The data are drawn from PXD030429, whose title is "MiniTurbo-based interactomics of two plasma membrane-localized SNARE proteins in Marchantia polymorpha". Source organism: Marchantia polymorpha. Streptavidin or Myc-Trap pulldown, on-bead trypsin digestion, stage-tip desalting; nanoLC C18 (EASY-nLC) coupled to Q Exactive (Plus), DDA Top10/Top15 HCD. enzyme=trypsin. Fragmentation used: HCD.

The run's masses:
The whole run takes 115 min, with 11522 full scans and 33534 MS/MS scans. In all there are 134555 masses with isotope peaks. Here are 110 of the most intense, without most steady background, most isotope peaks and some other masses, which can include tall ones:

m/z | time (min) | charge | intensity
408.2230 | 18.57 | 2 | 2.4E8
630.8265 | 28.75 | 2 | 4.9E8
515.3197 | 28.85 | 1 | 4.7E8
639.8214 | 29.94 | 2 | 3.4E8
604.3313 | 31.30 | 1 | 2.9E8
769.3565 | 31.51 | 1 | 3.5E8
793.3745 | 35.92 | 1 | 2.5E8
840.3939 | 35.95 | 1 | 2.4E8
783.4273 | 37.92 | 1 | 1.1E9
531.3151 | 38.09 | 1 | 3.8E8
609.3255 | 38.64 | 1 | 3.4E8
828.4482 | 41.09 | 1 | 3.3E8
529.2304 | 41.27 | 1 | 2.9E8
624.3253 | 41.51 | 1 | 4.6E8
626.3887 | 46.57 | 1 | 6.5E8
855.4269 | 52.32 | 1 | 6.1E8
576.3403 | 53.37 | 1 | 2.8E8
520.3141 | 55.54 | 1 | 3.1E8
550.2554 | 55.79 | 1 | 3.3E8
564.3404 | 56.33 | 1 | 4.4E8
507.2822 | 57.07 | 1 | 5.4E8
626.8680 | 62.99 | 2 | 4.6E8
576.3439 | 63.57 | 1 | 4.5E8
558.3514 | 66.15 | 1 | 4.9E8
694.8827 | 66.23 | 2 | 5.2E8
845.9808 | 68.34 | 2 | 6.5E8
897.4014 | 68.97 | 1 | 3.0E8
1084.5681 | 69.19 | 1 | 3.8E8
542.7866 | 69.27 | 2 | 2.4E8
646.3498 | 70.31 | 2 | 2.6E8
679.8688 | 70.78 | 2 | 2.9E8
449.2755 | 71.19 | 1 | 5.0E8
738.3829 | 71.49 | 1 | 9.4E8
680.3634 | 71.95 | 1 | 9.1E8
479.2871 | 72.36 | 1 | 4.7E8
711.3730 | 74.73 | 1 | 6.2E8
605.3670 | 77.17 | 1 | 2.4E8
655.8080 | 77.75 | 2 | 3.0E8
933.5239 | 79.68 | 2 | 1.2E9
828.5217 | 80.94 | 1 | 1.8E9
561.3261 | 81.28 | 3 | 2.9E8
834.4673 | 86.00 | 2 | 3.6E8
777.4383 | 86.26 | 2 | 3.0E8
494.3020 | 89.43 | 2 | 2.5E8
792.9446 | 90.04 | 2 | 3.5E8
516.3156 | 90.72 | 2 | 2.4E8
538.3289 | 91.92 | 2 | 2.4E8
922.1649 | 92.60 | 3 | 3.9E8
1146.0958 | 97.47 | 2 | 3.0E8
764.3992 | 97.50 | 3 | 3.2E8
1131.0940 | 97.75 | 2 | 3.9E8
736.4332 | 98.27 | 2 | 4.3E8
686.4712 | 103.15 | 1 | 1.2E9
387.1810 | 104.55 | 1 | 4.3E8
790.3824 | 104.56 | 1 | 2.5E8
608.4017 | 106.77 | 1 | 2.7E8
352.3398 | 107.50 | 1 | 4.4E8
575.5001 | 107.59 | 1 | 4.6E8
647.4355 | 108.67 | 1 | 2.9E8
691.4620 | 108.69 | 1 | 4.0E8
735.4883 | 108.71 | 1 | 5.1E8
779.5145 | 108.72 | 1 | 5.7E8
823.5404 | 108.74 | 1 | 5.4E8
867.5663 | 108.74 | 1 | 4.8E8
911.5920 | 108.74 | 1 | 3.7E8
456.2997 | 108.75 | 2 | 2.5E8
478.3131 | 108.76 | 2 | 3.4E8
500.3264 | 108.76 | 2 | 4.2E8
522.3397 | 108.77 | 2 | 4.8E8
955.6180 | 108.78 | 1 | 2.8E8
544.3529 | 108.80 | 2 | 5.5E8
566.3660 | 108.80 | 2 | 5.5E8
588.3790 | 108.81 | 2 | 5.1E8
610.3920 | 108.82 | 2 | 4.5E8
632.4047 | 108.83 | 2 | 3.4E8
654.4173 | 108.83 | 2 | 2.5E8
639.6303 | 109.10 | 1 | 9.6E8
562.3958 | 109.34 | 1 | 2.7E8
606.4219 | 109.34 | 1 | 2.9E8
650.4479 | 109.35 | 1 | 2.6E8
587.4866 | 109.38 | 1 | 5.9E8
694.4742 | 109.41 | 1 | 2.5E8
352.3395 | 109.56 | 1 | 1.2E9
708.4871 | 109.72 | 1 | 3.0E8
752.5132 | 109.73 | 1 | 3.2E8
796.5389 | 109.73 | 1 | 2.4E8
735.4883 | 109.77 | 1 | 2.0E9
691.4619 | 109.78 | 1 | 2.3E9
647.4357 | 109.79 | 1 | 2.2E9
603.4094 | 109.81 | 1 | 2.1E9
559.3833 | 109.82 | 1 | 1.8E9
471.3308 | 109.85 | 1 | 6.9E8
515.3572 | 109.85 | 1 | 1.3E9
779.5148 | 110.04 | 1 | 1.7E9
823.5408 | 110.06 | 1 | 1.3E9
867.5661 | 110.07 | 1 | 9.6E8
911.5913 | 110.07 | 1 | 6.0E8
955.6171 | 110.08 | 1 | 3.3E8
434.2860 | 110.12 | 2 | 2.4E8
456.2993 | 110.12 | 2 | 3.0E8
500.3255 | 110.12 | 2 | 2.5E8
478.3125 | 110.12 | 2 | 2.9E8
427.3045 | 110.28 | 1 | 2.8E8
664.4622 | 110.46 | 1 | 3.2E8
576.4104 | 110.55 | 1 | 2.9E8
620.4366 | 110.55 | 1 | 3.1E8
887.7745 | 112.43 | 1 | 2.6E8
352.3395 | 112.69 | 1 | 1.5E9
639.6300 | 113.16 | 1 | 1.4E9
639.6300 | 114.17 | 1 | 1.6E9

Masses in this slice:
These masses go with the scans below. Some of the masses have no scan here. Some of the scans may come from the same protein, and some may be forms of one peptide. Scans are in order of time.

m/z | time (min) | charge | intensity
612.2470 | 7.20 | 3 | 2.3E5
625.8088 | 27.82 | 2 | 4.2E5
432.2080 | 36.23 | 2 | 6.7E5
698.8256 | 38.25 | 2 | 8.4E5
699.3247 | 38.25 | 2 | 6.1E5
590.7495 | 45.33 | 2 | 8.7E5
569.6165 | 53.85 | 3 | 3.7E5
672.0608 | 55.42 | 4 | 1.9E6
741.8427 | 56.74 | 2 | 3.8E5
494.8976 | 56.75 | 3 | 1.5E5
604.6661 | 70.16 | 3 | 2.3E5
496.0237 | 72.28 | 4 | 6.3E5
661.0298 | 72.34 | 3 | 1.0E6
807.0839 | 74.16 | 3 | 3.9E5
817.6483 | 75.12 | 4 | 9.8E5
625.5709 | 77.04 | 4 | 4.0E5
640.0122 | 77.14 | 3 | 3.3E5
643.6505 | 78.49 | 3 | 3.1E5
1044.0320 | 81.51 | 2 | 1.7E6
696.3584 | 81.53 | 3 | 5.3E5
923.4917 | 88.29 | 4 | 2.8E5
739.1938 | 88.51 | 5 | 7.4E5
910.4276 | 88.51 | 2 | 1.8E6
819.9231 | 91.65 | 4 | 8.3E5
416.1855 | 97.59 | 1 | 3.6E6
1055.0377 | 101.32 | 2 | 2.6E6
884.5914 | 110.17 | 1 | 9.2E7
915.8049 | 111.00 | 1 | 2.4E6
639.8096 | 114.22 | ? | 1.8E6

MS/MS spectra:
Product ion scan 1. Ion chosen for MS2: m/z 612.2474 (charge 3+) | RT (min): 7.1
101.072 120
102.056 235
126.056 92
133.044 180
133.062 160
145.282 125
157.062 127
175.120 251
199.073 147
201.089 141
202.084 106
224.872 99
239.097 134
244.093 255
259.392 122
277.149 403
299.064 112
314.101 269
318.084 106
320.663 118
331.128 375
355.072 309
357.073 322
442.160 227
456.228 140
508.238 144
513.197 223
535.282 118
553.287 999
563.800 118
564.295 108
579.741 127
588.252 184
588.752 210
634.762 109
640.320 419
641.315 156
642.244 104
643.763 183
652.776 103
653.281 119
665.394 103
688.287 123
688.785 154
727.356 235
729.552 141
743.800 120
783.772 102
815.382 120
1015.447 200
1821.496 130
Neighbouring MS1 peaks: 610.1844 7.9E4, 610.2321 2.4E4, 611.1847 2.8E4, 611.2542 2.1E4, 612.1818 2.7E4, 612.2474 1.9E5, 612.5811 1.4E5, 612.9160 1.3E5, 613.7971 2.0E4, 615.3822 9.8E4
What each peak is:
- 101.072: immonium Q
- 102.056: a1
- 133.044: immonium C(cam)
- 175.120: y1
- 199.073: b2-H2O
- 201.089: int(AE)
- 202.084: int(SN)
- 244.093: int(DQ)
- 277.149: y5^2
- 314.101: b3-H2O
- 320.663: y6^2
- 331.128: int(SDQ)
- 442.160: b4-H2O
- 456.228: y4
- 508.238: y10^2
- 513.197: b5-H2O
- 535.282: y5-H2O
- 553.287: y5
- 579.741: y11-NH3^2
- 588.252: y11^2
- 588.752: y11^2 iso1
- 640.320: y6
- 642.244: b6-H2O
- 643.763: y12-H2O^2
- 652.776: y12^2
- 653.281: y12^2 iso1
- 688.287: y13^2
- 688.785: y13^2 iso1
- 727.356: y7
- 743.800: y14-NH3^2
- 1015.447: y10
Leading candidate: ESDQAEC[Carbamidomethyl]SNSSSPGSHR (prob. 0.99)

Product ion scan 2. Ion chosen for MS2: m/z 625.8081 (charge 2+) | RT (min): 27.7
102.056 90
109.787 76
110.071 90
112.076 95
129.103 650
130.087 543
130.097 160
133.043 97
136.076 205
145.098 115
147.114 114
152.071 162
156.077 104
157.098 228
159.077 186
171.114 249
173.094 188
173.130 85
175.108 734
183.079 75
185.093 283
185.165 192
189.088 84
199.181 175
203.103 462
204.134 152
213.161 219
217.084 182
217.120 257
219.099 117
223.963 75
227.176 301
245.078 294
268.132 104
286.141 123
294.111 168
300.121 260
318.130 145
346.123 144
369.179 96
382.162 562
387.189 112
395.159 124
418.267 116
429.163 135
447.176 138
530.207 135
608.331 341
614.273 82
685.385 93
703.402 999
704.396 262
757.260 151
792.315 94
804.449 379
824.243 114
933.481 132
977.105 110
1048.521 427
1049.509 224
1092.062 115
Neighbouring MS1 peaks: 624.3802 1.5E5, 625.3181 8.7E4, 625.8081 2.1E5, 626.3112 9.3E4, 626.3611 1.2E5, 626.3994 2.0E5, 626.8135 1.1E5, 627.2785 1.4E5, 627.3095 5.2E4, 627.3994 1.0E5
What each peak is:
- 102.056: immonium E
- 129.103: y1-H2O
- 130.087: y1-NH3
- 147.114: y1
- 171.114: int(LG)
- 175.108: a2
- 185.093: b2-H2O
- 189.088: int(ST)
- 203.103: b2
- 204.134: y2
- 217.084: int(TD)
- 245.078: int(DE)
- 268.132: int(TPS-H2O)
- 286.141: int(TPS)
- 300.121: b3-H2O
- 318.130: b3
- 346.123: int(TDE)
- 387.189: int(TPST)
- 418.267: y4
- 429.163: b4-H2O
- 447.176: b4
- 530.207: b5-H2O
- 685.385: y7-H2O
- 703.402: y7
- 804.449: y8
- 933.481: y9
- 1048.521: y10
Leading candidate: TTDETPSTTLGK (prob. 0.99)

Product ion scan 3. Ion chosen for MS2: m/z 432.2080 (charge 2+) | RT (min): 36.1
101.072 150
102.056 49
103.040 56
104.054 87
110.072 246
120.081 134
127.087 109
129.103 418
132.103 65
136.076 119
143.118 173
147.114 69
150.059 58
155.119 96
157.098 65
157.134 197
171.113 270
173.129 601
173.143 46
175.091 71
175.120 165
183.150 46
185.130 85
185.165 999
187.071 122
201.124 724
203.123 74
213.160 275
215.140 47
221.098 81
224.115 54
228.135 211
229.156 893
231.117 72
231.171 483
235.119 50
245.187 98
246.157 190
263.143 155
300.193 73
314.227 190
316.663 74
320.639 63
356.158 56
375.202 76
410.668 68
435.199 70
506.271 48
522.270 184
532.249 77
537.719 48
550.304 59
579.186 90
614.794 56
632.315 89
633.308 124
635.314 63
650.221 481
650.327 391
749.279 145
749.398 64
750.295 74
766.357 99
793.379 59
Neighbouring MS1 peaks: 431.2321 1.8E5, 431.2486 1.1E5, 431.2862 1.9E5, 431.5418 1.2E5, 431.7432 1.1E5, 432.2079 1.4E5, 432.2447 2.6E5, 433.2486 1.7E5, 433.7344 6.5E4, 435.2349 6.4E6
What each peak is: nothing assigned
Leading candidate: none found

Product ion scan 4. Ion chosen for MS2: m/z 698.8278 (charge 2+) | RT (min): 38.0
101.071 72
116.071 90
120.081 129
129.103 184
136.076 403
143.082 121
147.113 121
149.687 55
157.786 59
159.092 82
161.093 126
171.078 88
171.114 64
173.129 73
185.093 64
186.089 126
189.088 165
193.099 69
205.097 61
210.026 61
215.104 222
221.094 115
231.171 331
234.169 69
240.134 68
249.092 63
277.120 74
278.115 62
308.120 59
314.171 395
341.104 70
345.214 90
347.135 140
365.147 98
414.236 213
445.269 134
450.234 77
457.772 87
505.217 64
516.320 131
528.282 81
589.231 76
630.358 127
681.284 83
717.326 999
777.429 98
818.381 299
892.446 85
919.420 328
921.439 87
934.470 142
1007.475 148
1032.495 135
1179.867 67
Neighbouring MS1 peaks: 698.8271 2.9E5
What each peak is:
- 129.103: y1-H2O
- 136.076: immonium Y
- 147.113: y1
- 193.099: a2
- 221.094: b2
- 278.115: b3
- 347.135: b4-H2O
- 365.147: b4
- 717.326: y6
- 818.381: y7
- 919.420: y8
Leading candidate: YGGSLTTPPC[Carbamidomethyl]SEK (prob. 0.99)

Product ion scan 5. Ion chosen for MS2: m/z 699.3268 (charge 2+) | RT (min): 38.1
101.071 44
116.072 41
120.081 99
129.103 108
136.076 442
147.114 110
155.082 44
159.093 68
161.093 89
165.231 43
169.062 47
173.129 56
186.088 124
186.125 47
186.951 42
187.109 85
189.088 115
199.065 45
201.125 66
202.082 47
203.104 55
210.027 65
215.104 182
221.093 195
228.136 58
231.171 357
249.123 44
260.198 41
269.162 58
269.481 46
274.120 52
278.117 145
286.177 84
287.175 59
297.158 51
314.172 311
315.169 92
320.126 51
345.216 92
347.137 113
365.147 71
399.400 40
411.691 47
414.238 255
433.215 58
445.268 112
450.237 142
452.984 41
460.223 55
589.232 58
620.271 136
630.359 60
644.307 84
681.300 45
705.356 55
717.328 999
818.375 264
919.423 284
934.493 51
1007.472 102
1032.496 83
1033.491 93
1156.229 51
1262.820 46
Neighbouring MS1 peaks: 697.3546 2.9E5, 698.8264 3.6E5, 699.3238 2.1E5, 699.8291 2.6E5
What each peak is:
- 129.103: y1-H2O
- 136.076: immonium Y
- 147.114: y1
- 173.129: int(SL-CO)
- 201.125: int(SL)
- 202.082: int(GGS)
- 203.104: int(TT)
- 221.093: b2
- 278.117: b3
- 315.169: int(GGSL)
- 347.137: b4-H2O
- 365.147: b4
- 460.223: b5-H2O
- 620.271: y5
- 717.328: y6
- 818.375: y7
- 919.423: y8
Leading candidate: YGGSLTTPPC[Carbamidomethyl]SEK picked at isotope +1 (prob. 0.99)

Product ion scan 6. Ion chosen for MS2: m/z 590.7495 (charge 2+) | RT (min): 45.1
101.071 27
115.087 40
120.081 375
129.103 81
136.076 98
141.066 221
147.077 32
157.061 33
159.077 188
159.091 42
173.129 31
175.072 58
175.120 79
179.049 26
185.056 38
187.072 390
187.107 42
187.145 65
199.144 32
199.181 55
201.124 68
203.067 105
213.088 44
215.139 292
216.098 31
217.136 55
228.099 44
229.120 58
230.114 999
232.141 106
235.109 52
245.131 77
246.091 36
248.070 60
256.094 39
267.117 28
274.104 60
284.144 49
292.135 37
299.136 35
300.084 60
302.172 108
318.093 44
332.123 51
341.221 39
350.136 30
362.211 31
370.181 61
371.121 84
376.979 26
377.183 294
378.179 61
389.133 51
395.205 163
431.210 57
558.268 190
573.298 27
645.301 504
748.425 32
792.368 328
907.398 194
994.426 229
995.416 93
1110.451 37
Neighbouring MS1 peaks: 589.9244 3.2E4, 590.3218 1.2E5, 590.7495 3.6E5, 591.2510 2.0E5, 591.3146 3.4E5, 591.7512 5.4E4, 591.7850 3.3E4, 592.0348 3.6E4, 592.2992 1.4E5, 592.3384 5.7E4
What each peak is:
- 120.081: immonium F
- 136.076: immonium Y
- 159.077: a2
- 175.072: int(DS-CO)
- 175.120: y1
- 185.056: int(DS-H2O)
- 187.072: b2
- 203.067: int(DS)
- 232.141: y2
- 235.109: int(FS)
- 256.094: b3-H2O
- 274.104: b3
- 300.084: int(DSD-H2O)
- 318.093: int(DSD)
- 332.123: int(SDF-H2O)
- 350.136: int(SDF)
- 371.121: b4-H2O
- 378.179: y3-NH3
- 389.133: b4
- 395.205: y3
- 558.268: y4
- 645.301: y5
- 792.368: y6
- 907.398: y7
- 994.426: y8
Leading candidate: ADSDFSYYGR (prob. 0.99)

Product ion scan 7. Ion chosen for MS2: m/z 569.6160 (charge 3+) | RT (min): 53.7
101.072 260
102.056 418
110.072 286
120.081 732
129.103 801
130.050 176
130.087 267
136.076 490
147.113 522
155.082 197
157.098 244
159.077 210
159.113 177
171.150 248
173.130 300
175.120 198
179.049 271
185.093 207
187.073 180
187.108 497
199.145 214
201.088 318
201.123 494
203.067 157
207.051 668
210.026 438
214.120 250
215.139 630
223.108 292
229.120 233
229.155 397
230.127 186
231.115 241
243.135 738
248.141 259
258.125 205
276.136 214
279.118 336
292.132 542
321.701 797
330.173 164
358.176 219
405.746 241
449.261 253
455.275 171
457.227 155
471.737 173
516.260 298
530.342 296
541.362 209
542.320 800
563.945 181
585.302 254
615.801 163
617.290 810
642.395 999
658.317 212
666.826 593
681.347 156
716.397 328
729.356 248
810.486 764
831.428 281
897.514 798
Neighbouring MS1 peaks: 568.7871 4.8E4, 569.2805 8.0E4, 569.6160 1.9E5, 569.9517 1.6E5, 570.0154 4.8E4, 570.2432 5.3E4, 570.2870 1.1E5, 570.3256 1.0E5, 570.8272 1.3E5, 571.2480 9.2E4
What each peak is:
- 101.072: a1
- 102.056: immonium E
- 120.081: immonium F
- 129.103: y1-H2O
- 130.087: y1-NH3
- 147.113: y1
- 248.141: a2
- 258.125: b2-H2O
- 276.136: b2
- 358.176: b3-NH3
- 471.737: y8-H2O^2
- 516.260: y9^2
- 530.342: y4
- 563.945: parent-NH3^3
- 617.290: y11^2
- 658.317: b6-H2O
- 666.826: y12^2
- 729.356: b7-H2O
- 831.428: y7
Leading candidate: QFVVSDAEDADNLRK (prob. 0.99)

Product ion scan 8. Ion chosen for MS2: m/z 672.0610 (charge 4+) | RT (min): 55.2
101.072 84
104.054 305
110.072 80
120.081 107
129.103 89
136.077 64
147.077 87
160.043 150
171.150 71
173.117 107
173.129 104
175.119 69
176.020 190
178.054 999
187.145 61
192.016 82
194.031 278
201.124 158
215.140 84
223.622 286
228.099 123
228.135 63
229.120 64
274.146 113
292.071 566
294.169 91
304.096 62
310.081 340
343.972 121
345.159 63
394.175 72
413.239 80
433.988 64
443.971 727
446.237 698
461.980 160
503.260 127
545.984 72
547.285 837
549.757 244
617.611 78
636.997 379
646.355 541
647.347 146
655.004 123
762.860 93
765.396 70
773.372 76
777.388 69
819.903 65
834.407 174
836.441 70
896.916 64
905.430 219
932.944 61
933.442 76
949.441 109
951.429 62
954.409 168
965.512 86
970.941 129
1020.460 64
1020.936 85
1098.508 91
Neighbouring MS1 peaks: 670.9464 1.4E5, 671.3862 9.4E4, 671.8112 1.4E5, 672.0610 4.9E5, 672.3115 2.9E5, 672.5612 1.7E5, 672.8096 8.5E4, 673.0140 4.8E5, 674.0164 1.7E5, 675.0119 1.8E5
What each peak is: nothing assigned
Leading candidate: unassigned

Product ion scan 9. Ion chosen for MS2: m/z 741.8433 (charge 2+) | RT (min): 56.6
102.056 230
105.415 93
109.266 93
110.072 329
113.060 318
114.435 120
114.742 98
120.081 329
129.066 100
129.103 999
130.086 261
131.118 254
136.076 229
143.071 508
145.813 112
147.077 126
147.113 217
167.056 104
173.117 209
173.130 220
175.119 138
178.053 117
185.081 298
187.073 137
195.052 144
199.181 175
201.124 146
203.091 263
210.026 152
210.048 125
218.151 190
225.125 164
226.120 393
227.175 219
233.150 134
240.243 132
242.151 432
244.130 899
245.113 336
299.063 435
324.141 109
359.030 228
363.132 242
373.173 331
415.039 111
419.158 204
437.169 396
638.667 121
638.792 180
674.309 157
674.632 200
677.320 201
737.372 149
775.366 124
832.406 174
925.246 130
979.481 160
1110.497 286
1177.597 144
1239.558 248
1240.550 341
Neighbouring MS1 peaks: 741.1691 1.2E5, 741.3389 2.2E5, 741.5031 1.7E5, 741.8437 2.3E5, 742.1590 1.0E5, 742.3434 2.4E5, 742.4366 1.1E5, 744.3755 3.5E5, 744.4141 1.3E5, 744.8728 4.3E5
What each peak is:
- 102.056: immonium E
- 120.081: immonium F
- 129.103: y1-H2O
- 130.086: y1-NH3
- 147.113: y1
- 201.124: y2-NH3
- 218.151: y2
- 226.120: b2-H2O
- 244.130: b2
- 373.173: b3
- 832.406: y7
- 979.481: y8
- 1239.558: y10
Leading candidate: DKEMFNLEEEAK (prob. 0.99)

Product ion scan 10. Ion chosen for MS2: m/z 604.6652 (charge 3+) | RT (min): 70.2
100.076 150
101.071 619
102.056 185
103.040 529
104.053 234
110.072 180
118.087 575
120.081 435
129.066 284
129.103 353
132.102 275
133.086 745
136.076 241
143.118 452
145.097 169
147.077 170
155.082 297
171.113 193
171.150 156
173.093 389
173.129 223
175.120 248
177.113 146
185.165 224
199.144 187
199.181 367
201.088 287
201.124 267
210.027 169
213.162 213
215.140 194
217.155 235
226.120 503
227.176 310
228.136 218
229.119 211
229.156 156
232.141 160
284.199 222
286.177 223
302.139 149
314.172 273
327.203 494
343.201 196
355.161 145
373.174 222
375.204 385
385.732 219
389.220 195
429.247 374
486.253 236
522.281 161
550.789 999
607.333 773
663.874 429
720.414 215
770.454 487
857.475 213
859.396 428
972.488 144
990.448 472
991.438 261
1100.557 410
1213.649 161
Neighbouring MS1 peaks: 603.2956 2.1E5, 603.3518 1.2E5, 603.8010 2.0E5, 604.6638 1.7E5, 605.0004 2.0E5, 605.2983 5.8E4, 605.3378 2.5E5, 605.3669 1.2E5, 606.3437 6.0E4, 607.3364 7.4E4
What each peak is:
- 102.056: immonium E
- 145.097: a2
- 155.082: b2-H2O
- 173.093: b2
- 175.120: y1
- 226.120: b3-H2O
- 232.141: y2
- 284.199: int(LLG)
- 314.172: int(AEL)
- 355.161: b4-H2O
- 373.174: b4
- 385.732: y7^2
- 429.247: y8^2
- 486.253: b5
- 522.281: y10^2
- 550.789: y11^2
- 607.333: y12^2
- 663.874: y13^2
- 720.414: y14^2
- 770.454: y7
- 857.475: y8
- 1100.557: y11
- 1213.649: y12
Leading candidate: ATAELLLGADSPAIKEGR (prob. 0.99)

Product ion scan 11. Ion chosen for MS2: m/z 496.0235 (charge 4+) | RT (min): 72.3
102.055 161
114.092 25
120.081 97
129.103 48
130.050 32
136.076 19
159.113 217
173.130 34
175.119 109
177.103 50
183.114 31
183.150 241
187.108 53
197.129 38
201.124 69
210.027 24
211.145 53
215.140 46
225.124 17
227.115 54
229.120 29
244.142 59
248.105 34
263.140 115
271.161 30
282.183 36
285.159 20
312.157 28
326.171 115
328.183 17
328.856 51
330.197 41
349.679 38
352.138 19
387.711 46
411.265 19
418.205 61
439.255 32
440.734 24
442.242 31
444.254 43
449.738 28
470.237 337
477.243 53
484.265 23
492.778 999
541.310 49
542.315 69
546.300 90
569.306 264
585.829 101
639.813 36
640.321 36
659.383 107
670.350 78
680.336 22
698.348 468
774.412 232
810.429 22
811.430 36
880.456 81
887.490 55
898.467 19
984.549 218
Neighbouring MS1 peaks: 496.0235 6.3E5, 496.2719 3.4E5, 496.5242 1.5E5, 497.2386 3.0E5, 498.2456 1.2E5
What each peak is:
- 102.055: immonium E
- 159.113: int(SV-CO)
- 173.130: int(IS-CO)
- 175.119: y1
- 183.114: int(IS-H2O)
- 183.150: int(PI-CO)
- 187.108: int(SV)
- 197.129: int(VP)
- 201.124: int(IS)
- 211.145: int(PI)
- 227.115: b2-NH3
- 229.120: int(EV)
- 244.142: b2
- 285.159: b5^2
- 326.171: int(PEV)
- 328.856: y8^3
- 330.197: y5^2
- 349.679: b6^2
- 387.711: y6^2
- 418.205: y3
- 439.255: int(PIDL)
- 440.734: b8-H2O^2
- 442.242: a4
- 444.254: y7^2
- 449.738: b8^2
- 470.237: b4
- 484.265: y8-NH3^2
- 492.778: y8^2
- 541.310: a5
- 542.315: y9^2
- 546.300: y4
- 569.306: b5
- 585.829: y10^2
- 659.383: y5
- 670.350: a6
- 680.336: b6-H2O
- 698.348: b6
- 774.412: y6
- 811.430: b7
- 880.456: b8-H2O
- 887.490: y7
- 898.467: b8
- 984.549: y8
Leading candidate: SRPEVEISVPIDLKQDR (prob. 0.99)

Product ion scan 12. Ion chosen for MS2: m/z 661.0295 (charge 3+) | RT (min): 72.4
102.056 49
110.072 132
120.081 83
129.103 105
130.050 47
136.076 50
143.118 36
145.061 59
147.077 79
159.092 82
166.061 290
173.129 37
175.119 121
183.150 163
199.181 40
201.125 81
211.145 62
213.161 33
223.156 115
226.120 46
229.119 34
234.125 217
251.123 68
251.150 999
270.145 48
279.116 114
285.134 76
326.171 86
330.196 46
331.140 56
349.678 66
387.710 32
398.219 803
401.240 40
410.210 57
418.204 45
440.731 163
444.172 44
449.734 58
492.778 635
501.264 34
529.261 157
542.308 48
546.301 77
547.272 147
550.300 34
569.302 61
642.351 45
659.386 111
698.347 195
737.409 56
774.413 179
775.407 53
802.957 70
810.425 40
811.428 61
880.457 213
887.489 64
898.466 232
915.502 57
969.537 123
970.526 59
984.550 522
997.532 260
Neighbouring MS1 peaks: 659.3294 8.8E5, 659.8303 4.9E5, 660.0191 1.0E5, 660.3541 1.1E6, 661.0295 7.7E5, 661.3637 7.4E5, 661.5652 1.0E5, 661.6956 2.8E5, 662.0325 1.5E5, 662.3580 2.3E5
Same neutral mass as scan 11, in a different charge state and at about the same time. The peaks in common include that scan's y5, y5^2, y6, y6^2, y7, y8, y8^2 and y9^2.
What each peak is:
- 102.056: immonium E
- 175.119: y1
- 326.171: int(PEV)
- 330.196: y5^2
- 349.678: b6^2
- 387.710: y6^2
- 418.204: y3
- 440.731: b8-H2O^2
- 449.734: b8^2
- 492.778: y8^2
- 542.308: y9^2
- 546.301: y4
- 569.302: b5
- 642.351: y5-NH3
- 659.386: y5
- 698.347: b6
- 774.413: y6
- 811.428: b7
- 880.457: b8-H2O
- 887.489: y7
- 898.466: b8
- 969.537: a9
- 984.550: y8
- 997.532: b9
Leading candidate: SRPEVEISVPIDLKQDR (prob. 0.99)

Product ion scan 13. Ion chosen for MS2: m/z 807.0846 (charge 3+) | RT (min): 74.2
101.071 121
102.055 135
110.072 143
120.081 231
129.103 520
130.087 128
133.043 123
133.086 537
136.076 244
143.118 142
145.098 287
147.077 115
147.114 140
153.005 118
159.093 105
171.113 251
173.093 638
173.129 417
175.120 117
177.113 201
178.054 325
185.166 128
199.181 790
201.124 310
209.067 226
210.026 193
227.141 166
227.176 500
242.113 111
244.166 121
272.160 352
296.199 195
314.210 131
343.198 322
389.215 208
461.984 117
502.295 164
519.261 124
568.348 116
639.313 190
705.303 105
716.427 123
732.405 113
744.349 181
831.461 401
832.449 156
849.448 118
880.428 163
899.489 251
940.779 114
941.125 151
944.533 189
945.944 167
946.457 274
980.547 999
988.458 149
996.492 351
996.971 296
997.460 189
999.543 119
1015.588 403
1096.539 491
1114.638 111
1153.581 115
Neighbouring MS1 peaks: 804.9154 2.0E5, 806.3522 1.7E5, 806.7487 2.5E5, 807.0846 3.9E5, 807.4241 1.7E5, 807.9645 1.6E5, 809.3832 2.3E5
What each peak is:
- 102.055: immonium E
- 129.103: y1-H2O
- 130.087: y1-NH3
- 147.114: y1
- 199.181: a2
- 227.176: b2
- 296.199: b3-H2O
- 314.210: b3
- 732.405: y8
- 880.428: y17^2
- 945.944: y18^2
- 996.492: y19^2
- 1096.539: y21^2
Leading candidate: LLSLTMDELDRANVDASGGANKK picked at isotope +1 (prob. 0.90)

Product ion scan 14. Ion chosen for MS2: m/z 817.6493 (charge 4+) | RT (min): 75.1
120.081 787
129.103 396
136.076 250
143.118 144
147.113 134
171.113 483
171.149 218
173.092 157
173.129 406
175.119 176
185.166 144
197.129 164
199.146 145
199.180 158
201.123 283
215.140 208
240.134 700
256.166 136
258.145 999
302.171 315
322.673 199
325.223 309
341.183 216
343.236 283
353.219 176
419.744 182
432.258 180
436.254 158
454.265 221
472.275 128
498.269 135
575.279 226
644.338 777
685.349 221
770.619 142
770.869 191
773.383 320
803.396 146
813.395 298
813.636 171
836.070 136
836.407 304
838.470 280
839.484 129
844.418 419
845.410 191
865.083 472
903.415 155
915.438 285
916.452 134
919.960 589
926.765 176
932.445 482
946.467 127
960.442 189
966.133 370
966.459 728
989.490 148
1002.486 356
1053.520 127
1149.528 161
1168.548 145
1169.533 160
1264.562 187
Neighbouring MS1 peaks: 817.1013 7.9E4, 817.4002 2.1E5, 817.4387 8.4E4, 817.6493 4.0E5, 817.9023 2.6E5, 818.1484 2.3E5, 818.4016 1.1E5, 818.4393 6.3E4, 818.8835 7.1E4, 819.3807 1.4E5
What each peak is:
- 120.081: immonium F
- 129.103: y1-H2O
- 143.118: a2
- 147.113: y1
- 171.113: b2
- 173.129: int(SL-CO)
- 197.129: int(LT-H2O)
- 201.123: int(SL)
- 215.140: int(LT)
- 240.134: b3-H2O
- 258.145: b3
- 302.171: int(SLT)
- 322.673: y5^2
- 353.219: b4-H2O
- 432.258: y3
- 454.265: b5-H2O
- 472.275: b5
- 575.279: y10^2
- 644.338: y5
- 773.383: y6
- 836.070: y24^3
- 836.407: y24^3 iso1
- 844.418: y7
- 865.083: y25^3
- 903.415: y26^3
- 915.438: y8
- 932.445: y27^3
- 966.133: y28^3
- 966.459: y28^3 iso1
- 989.490: y19^2
- 1002.486: y9
- 1053.520: y20^2
- 1168.548: y22^2
- 1264.562: y11
Leading candidate: LGSLTSDSGLDDQSGTKGALVDFSAAEPDREK picked at isotope +1 (prob. 0.99)

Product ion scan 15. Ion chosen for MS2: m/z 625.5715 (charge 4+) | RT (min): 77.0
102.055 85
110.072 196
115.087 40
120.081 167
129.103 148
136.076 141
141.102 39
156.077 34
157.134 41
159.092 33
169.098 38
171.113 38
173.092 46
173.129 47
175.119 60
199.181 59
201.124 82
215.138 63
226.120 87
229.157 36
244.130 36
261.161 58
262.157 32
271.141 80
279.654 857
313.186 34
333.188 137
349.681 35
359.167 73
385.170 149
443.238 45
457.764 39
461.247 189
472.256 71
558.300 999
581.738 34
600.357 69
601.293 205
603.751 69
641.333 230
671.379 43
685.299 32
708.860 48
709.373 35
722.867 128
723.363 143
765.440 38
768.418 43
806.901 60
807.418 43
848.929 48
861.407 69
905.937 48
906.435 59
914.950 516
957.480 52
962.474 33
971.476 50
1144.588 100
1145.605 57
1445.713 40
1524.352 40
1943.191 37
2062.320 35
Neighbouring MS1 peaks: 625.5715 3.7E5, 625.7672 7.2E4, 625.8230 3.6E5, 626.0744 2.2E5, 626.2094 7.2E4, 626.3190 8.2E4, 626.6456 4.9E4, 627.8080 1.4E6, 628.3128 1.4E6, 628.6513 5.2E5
What each peak is:
- 102.055: immonium E
- 110.072: immonium H
- 136.076: immonium Y
- 141.102: int(PA-CO)
- 169.098: int(PA)
- 171.113: int(LG)
- 173.092: int(AT)
- 175.119: y1
- 226.120: int(PQ)
- 271.141: y5-NH3^2
- 279.654: y5^2
- 333.188: y3
- 349.681: b6^2
- 359.167: b3
- 385.170: int(PATD)
- 443.238: y4-H2O
- 461.247: y4
- 472.256: b4
- 558.300: y5
- 601.293: b5
- 641.333: b11^2
- 671.379: y6
- 722.867: b12^2
- 723.363: b12^2 iso1
- 806.901: b14^2
- 848.929: b15-NH3^2
- 861.407: b7
- 905.937: b16-H2O^2
- 906.435: b16-NH3^2
- 914.950: b16^2
- 957.480: b8-NH3
- 962.474: b17-H2O^2
- 971.476: b17^2
- 1144.588: b10
Leading candidate: RSDLEPYLGLHYPATDIPQASR (prob. 0.99)

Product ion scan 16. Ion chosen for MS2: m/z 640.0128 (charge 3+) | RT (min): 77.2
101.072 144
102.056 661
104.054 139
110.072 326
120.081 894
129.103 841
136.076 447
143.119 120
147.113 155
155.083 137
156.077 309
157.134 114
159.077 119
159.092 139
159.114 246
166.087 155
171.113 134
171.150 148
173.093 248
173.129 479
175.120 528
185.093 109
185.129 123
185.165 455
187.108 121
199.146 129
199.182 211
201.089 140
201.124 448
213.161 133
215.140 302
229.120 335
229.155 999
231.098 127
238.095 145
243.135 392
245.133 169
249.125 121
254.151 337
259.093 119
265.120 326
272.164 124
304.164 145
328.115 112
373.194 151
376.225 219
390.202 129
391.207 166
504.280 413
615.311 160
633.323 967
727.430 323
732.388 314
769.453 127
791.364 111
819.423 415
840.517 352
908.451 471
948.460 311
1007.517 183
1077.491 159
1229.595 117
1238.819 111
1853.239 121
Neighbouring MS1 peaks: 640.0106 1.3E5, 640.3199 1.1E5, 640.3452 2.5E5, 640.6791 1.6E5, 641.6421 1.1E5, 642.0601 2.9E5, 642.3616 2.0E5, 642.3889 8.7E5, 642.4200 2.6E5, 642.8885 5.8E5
What each peak is:
- 102.056: immonium E
- 173.129: a2
- 175.120: y1
- 201.124: b2
- 272.164: b5^2
- 304.164: y2
- 504.280: y4
- 615.311: y5-H2O
- 633.323: y5
- 727.430: b7
- 732.388: y6
- 819.423: y7
- 840.517: b8
- 948.460: y8
- 1077.491: y9
Leading candidate: SLVKDLALEESVETVER picked at isotope +1 (prob. 0.99)

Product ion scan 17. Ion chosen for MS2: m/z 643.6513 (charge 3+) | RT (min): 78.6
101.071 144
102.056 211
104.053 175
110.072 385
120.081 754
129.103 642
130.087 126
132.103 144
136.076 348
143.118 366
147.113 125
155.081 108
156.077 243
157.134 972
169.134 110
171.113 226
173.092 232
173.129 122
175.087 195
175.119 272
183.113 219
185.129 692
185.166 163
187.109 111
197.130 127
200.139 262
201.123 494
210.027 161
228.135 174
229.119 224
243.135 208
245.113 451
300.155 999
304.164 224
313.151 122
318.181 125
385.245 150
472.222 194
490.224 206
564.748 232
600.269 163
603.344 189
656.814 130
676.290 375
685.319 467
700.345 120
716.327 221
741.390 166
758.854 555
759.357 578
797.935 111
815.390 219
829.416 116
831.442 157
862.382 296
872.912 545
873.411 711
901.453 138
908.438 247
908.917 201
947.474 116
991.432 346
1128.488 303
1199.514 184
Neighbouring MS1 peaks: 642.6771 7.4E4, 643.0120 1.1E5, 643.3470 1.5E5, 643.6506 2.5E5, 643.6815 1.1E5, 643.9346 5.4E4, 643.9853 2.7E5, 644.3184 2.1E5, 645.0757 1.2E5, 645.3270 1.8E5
What each peak is:
- 102.056: immonium E
- 110.072: immonium H
- 120.081: immonium F
- 143.118: int(GL-CO)
- 157.134: a2
- 171.113: int(GL)
- 175.119: y1
- 185.129: b2
- 187.109: int(SV)
- 201.123: int(DL-CO)
- 229.119: int(DL)
- 300.155: b3
- 304.164: y2
- 318.181: int(LFG)
- 472.222: y4-H2O
- 490.224: y4
- 564.748: y10^2
- 600.269: y11^2
- 656.814: y12^2
- 676.290: y6
- 685.319: y13^2
- 758.854: y14^2
- 759.357: y14^2 iso1
- 815.390: y15^2
- 862.382: y8
- 872.912: y16^2
- 873.411: y16^2 iso1
- 908.438: y17^2
- 991.432: y9
- 1128.488: y10
- 1199.514: y11
Leading candidate: LADLFGLAHESVGEGEER (prob. 0.99)

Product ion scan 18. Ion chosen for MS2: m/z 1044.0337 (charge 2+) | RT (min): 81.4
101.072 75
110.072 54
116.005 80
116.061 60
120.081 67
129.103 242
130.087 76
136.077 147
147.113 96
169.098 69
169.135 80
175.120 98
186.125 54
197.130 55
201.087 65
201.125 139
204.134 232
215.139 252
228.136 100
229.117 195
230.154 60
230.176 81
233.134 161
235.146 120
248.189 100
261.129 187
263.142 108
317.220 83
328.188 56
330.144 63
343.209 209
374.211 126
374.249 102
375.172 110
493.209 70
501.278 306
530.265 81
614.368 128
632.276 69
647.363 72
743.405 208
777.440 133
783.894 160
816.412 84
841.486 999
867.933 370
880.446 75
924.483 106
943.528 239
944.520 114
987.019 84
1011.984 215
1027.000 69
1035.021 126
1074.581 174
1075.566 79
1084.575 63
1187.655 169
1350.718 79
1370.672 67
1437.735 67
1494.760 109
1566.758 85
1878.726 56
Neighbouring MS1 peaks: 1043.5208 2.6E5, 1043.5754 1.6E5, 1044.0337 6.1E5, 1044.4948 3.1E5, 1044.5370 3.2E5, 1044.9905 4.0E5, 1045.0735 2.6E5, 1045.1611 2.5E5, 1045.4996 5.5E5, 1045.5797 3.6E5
What each peak is:
- 101.072: immonium Q
- 129.103: y1-H2O
- 130.087: y1-NH3
- 147.113: y1
- 186.125: y2-H2O
- 201.125: a2
- 204.134: y2
- 229.117: b2
- 317.220: y3
- 328.188: b3
- 647.363: y7
- 816.412: y16^2
- 880.446: y17^2
- 1035.021: parent-H2O^2
Leading candidate: DLVQGLAEEEREASSVGIGK (prob. 0.90)

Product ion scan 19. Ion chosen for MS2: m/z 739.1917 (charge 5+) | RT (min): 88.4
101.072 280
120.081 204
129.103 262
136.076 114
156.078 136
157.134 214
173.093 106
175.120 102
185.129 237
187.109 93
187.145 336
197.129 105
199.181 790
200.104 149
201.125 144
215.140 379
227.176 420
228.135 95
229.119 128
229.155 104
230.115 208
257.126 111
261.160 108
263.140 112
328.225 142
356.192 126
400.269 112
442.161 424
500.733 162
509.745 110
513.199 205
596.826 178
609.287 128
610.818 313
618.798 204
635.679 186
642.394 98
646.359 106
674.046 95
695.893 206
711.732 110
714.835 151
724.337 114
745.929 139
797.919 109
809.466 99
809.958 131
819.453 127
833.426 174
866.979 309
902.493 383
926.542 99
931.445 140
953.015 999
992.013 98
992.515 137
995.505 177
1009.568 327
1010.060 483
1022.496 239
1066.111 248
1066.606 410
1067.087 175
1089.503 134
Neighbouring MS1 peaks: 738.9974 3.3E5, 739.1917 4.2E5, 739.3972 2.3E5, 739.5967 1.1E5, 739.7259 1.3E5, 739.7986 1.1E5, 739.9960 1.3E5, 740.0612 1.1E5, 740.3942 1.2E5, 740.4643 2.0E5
What each peak is:
- 101.072: immonium Q
- 157.134: a2
- 175.120: y1
- 185.129: b2
- 328.225: int(TLL)
- 400.269: y3
- 500.733: b10-H2O^2
- 509.745: b10^2
- 596.826: y10^2
- 609.287: b12^2
- 635.679: y17^3
- 642.394: y5
- 646.359: y11^2
- 695.893: y12^2
- 724.337: b14^2
- 809.466: y14^2
- 866.979: y15^2
- 902.493: y16^2
- 926.542: y8
- 931.445: b9
- 953.015: y17^2
- 1009.568: y18^2
- 1066.111: y19^2
- 1066.606: y19^2 iso1
- 1089.503: b11
Leading candidate: LATKESDADSAQQ[Deamidated]TLLITADQVVVHEGNILEKPR picked at isotope +1 (prob. 0.55); or LATKESDADSAQQTLLITADQVVVHEGNILEKPR picked at isotope +2 (prob. 0.20); or LATKESDADSAQ[Deamidated]QTLLITADQVVVHEGNILEKPR picked at isotope +1 (prob. 0.15)
Either deamidation, or the instrument picked a heavier isotope.

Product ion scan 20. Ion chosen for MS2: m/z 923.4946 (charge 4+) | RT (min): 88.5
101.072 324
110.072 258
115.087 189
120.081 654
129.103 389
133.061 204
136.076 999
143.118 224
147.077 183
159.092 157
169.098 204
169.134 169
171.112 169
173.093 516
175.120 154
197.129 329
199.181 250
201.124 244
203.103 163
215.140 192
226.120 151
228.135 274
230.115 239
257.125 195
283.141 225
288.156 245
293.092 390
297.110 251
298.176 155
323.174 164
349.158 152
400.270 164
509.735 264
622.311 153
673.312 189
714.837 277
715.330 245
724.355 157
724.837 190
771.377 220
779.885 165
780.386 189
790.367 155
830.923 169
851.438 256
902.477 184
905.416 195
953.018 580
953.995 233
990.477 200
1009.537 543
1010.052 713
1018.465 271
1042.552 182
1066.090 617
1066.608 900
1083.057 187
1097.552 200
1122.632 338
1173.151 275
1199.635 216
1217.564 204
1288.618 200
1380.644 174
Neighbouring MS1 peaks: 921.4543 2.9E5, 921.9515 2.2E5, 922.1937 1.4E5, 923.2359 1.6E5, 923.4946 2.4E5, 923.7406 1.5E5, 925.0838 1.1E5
What each peak is:
- 101.072: immonium Q
- 110.072: immonium H
- 175.120: y1
- 400.270: y3
- 509.735: b10^2
- 673.312: b13^2
- 714.837: b14-H2O^2
- 715.330: b14-NH3^2
- 771.377: b15-H2O^2
- 780.386: b15^2
- 902.477: y16^2
- 953.018: y17^2
- 1009.537: y18^2
- 1018.465: b10
- 1066.090: y19^2
- 1097.552: b31^3
- 1122.632: y20^2
- 1173.151: y21^2
- 1217.564: b12
Leading candidate: LATKESDADSAQQTLLITADQVVVHEGNILEKPR picked at isotope +1 (prob. 0.90)

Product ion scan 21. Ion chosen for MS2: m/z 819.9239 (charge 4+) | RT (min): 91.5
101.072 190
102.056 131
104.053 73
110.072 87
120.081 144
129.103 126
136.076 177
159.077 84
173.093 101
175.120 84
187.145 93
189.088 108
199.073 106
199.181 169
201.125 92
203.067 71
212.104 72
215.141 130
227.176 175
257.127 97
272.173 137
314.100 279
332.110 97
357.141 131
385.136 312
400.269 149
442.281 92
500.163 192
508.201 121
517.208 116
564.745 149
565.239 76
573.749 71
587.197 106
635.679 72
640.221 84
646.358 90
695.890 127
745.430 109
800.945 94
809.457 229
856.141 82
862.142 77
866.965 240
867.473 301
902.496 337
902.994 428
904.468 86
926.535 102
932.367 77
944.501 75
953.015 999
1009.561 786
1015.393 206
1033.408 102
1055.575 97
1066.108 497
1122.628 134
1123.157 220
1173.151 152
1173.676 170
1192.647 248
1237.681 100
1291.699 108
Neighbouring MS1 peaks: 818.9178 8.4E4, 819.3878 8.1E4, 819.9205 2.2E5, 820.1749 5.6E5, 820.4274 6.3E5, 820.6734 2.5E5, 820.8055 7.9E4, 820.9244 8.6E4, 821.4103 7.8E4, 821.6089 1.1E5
What each peak is:
- 101.072: immonium Q
- 102.056: a1
- 110.072: immonium H
- 159.077: int(SA)
- 173.093: int(TA)
- 175.120: y1
- 187.145: int(TL-CO)
- 189.088: a2
- 199.073: b2-H2O
- 199.181: int(LL-CO)
- 203.067: int(SD)
- 215.141: int(TL)
- 227.176: int(LL)
- 257.127: int(QQ)
- 272.173: y2
- 314.100: b3-H2O
- 332.110: b3
- 385.136: b4-H2O
- 400.269: y3
- 500.163: b5-H2O
- 587.197: b6-H2O
- 635.679: y17^3
- 646.358: y11^2
- 695.890: y12^2
- 745.430: y13^2
- 800.945: y14-NH3^2
- 809.457: y14^2
- 866.965: y15^2
- 867.473: y15^2 iso1
- 902.496: y16^2
- 902.994: y16^2 iso1
- 926.535: y8
- 932.367: b9
- 944.501: y17-NH3^2
- 953.015: y17^2
- 1009.561: y18^2
- 1015.393: b10-H2O
- 1033.408: b10
- 1055.575: y9
- 1066.108: y19^2
- 1122.628: y20^2
- 1173.151: y21^2
- 1192.647: y10
- 1291.699: y11
Leading candidate: ESDADSAQQTLLITADQVVVHEGNILEKPR (prob. 0.99)

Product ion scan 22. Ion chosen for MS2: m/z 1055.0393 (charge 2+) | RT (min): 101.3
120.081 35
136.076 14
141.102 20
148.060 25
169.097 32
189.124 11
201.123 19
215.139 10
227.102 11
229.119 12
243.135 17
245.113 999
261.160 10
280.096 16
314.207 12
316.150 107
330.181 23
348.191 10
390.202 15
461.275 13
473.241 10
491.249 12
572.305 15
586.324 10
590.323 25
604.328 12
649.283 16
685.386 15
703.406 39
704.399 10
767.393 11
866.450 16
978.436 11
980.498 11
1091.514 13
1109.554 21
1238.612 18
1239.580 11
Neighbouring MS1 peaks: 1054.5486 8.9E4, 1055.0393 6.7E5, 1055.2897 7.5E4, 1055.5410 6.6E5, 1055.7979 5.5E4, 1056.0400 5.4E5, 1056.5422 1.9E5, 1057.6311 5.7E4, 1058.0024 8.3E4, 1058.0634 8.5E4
What each peak is: nothing assigned
Leading candidate: no reliable match

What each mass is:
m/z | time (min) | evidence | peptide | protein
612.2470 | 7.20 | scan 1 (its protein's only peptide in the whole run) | ESDQAEC[Carbamidomethyl]SNSSSPGSHR | Uncharacterized protein (A0A176WKR0) (rests on one peptide)
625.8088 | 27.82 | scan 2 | TTDETPSTTLGK | R3H domain-containing protein (A0A176WJ21)
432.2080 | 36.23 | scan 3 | unknown | -
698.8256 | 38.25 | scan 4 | YGGSLTTPPC[Carbamidomethyl]SEK | Carbonic anhydrase (A0A176WM23)
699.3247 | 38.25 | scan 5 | YGGSLTTPPC[Carbamidomethyl]SEK picked at isotope +1 | Carbonic anhydrase (A0A176WM23)
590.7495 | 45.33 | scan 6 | ADSDFSYYGR | Carbonic anhydrase (A0A176WM23)
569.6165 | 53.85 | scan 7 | QFVVSDAEDADNLRK | GTD-binding domain-containing protein (A0AAF6BSC3)
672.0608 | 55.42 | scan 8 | unknown | -
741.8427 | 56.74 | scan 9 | DKEMFNLEEEAK | GTD-binding domain-containing protein (A0AAF6BSC3)
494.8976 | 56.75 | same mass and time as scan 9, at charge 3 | DKEMFNLEEEAK | GTD-binding domain-containing protein (A0AAF6BSC3)
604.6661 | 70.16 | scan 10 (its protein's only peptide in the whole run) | ATAELLLGADSPAIKEGR | Aspartate aminotransferase (A0AAF6ARD4) (rests on one peptide)
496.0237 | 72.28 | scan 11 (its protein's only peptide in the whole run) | SRPEVEISVPIDLKQDR | RING-type domain-containing protein (A0A176WI41) (rests on one peptide)
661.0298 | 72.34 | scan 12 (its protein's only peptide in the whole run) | SRPEVEISVPIDLKQDR | RING-type domain-containing protein (A0A176WI41) (rests on one peptide)
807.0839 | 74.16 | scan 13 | LLSLTMDELDRANVDASGGANKK picked at isotope +1 | GTD-binding domain-containing protein (A0AAF6BSC3)
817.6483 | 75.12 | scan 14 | LGSLTSDSGLDDQSGTKGALVDFSAAEPDREK picked at isotope +1 | GTD-binding domain-containing protein (A0AAF6BSC3)
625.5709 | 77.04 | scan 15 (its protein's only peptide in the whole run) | RSDLEPYLGLHYPATDIPQASR | Phytochrome (A0A176VU89) (rests on one peptide)
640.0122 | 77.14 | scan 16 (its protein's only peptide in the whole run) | SLVKDLALEESVETVER picked at isotope +1 | Phytochrome (A0A176VU89) (rests on one peptide)
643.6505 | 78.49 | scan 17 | LADLFGLAHESVGEGEER | R3H domain-containing protein (A0A176WJ21)
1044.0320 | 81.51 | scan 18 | DLVQGLAEEEREASSVGIGK | GTD-binding domain-containing protein (A0AAF6BSC3)
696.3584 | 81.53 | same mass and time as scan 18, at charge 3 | DLVQGLAEEEREASSVGIGK | GTD-binding domain-containing protein (A0AAF6BSC3)
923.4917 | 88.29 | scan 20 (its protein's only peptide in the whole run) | LATKESDADSAQQTLLITADQVVVHEGNILEKPR picked at isotope +1 | Maf-like protein (A0AAF6BYP5) (rests on one peptide)
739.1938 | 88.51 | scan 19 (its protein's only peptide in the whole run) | LATKESDADSAQQ[Deamidated]TLLITADQVVVHEGNILEKPR picked at isotope +1 (uncertain) | Maf-like protein (A0AAF6BYP5) (rests on one peptide)
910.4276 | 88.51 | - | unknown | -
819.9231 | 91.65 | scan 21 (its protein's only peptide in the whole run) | ESDADSAQQTLLITADQVVVHEGNILEKPR | Maf-like protein (A0AAF6BYP5) (rests on one peptide)
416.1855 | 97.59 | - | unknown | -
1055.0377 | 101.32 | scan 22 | unknown | -
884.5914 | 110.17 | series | probably an ethoxylated polymer, one of a series with steps of C2H4O | -
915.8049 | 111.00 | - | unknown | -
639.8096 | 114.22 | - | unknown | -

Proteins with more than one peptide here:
- Scans 2 and 17: 2 peptides of R3H domain-containing protein (AXG93_955s1020, A0A176WJ21). These scans cover residues 90-107 and 246-257 of its 420 residues.
- Scans 4, 5 and 6: 2 peptides of Carbonic anhydrase (AXG93_2891s1230, A0A176WM23). These scans cover residues 27-36 and 206-218 of its 269 residues.
- Scans 7, 9, 13, 14 and 18: 5 peptides of GTD-binding domain-containing protein (Mp_6g15460, A0AAF6BSC3). These scans cover residues 238-257, 320-334, 520-531, 537-559 and 848-879 of its 1255 residues.
- Scans 15 and 16: 2 peptides of Phytochrome (AXG93_4343s1370, A0A176VU89). These scans cover residues 257-278 and 659-675 of its 1126 residues.
- Scans 19, 20 and 21: 2 peptides of Maf-like protein (Mp_7g12230, A0AAF6BYP5). These scans cover residues 65-98 of its 207 residues.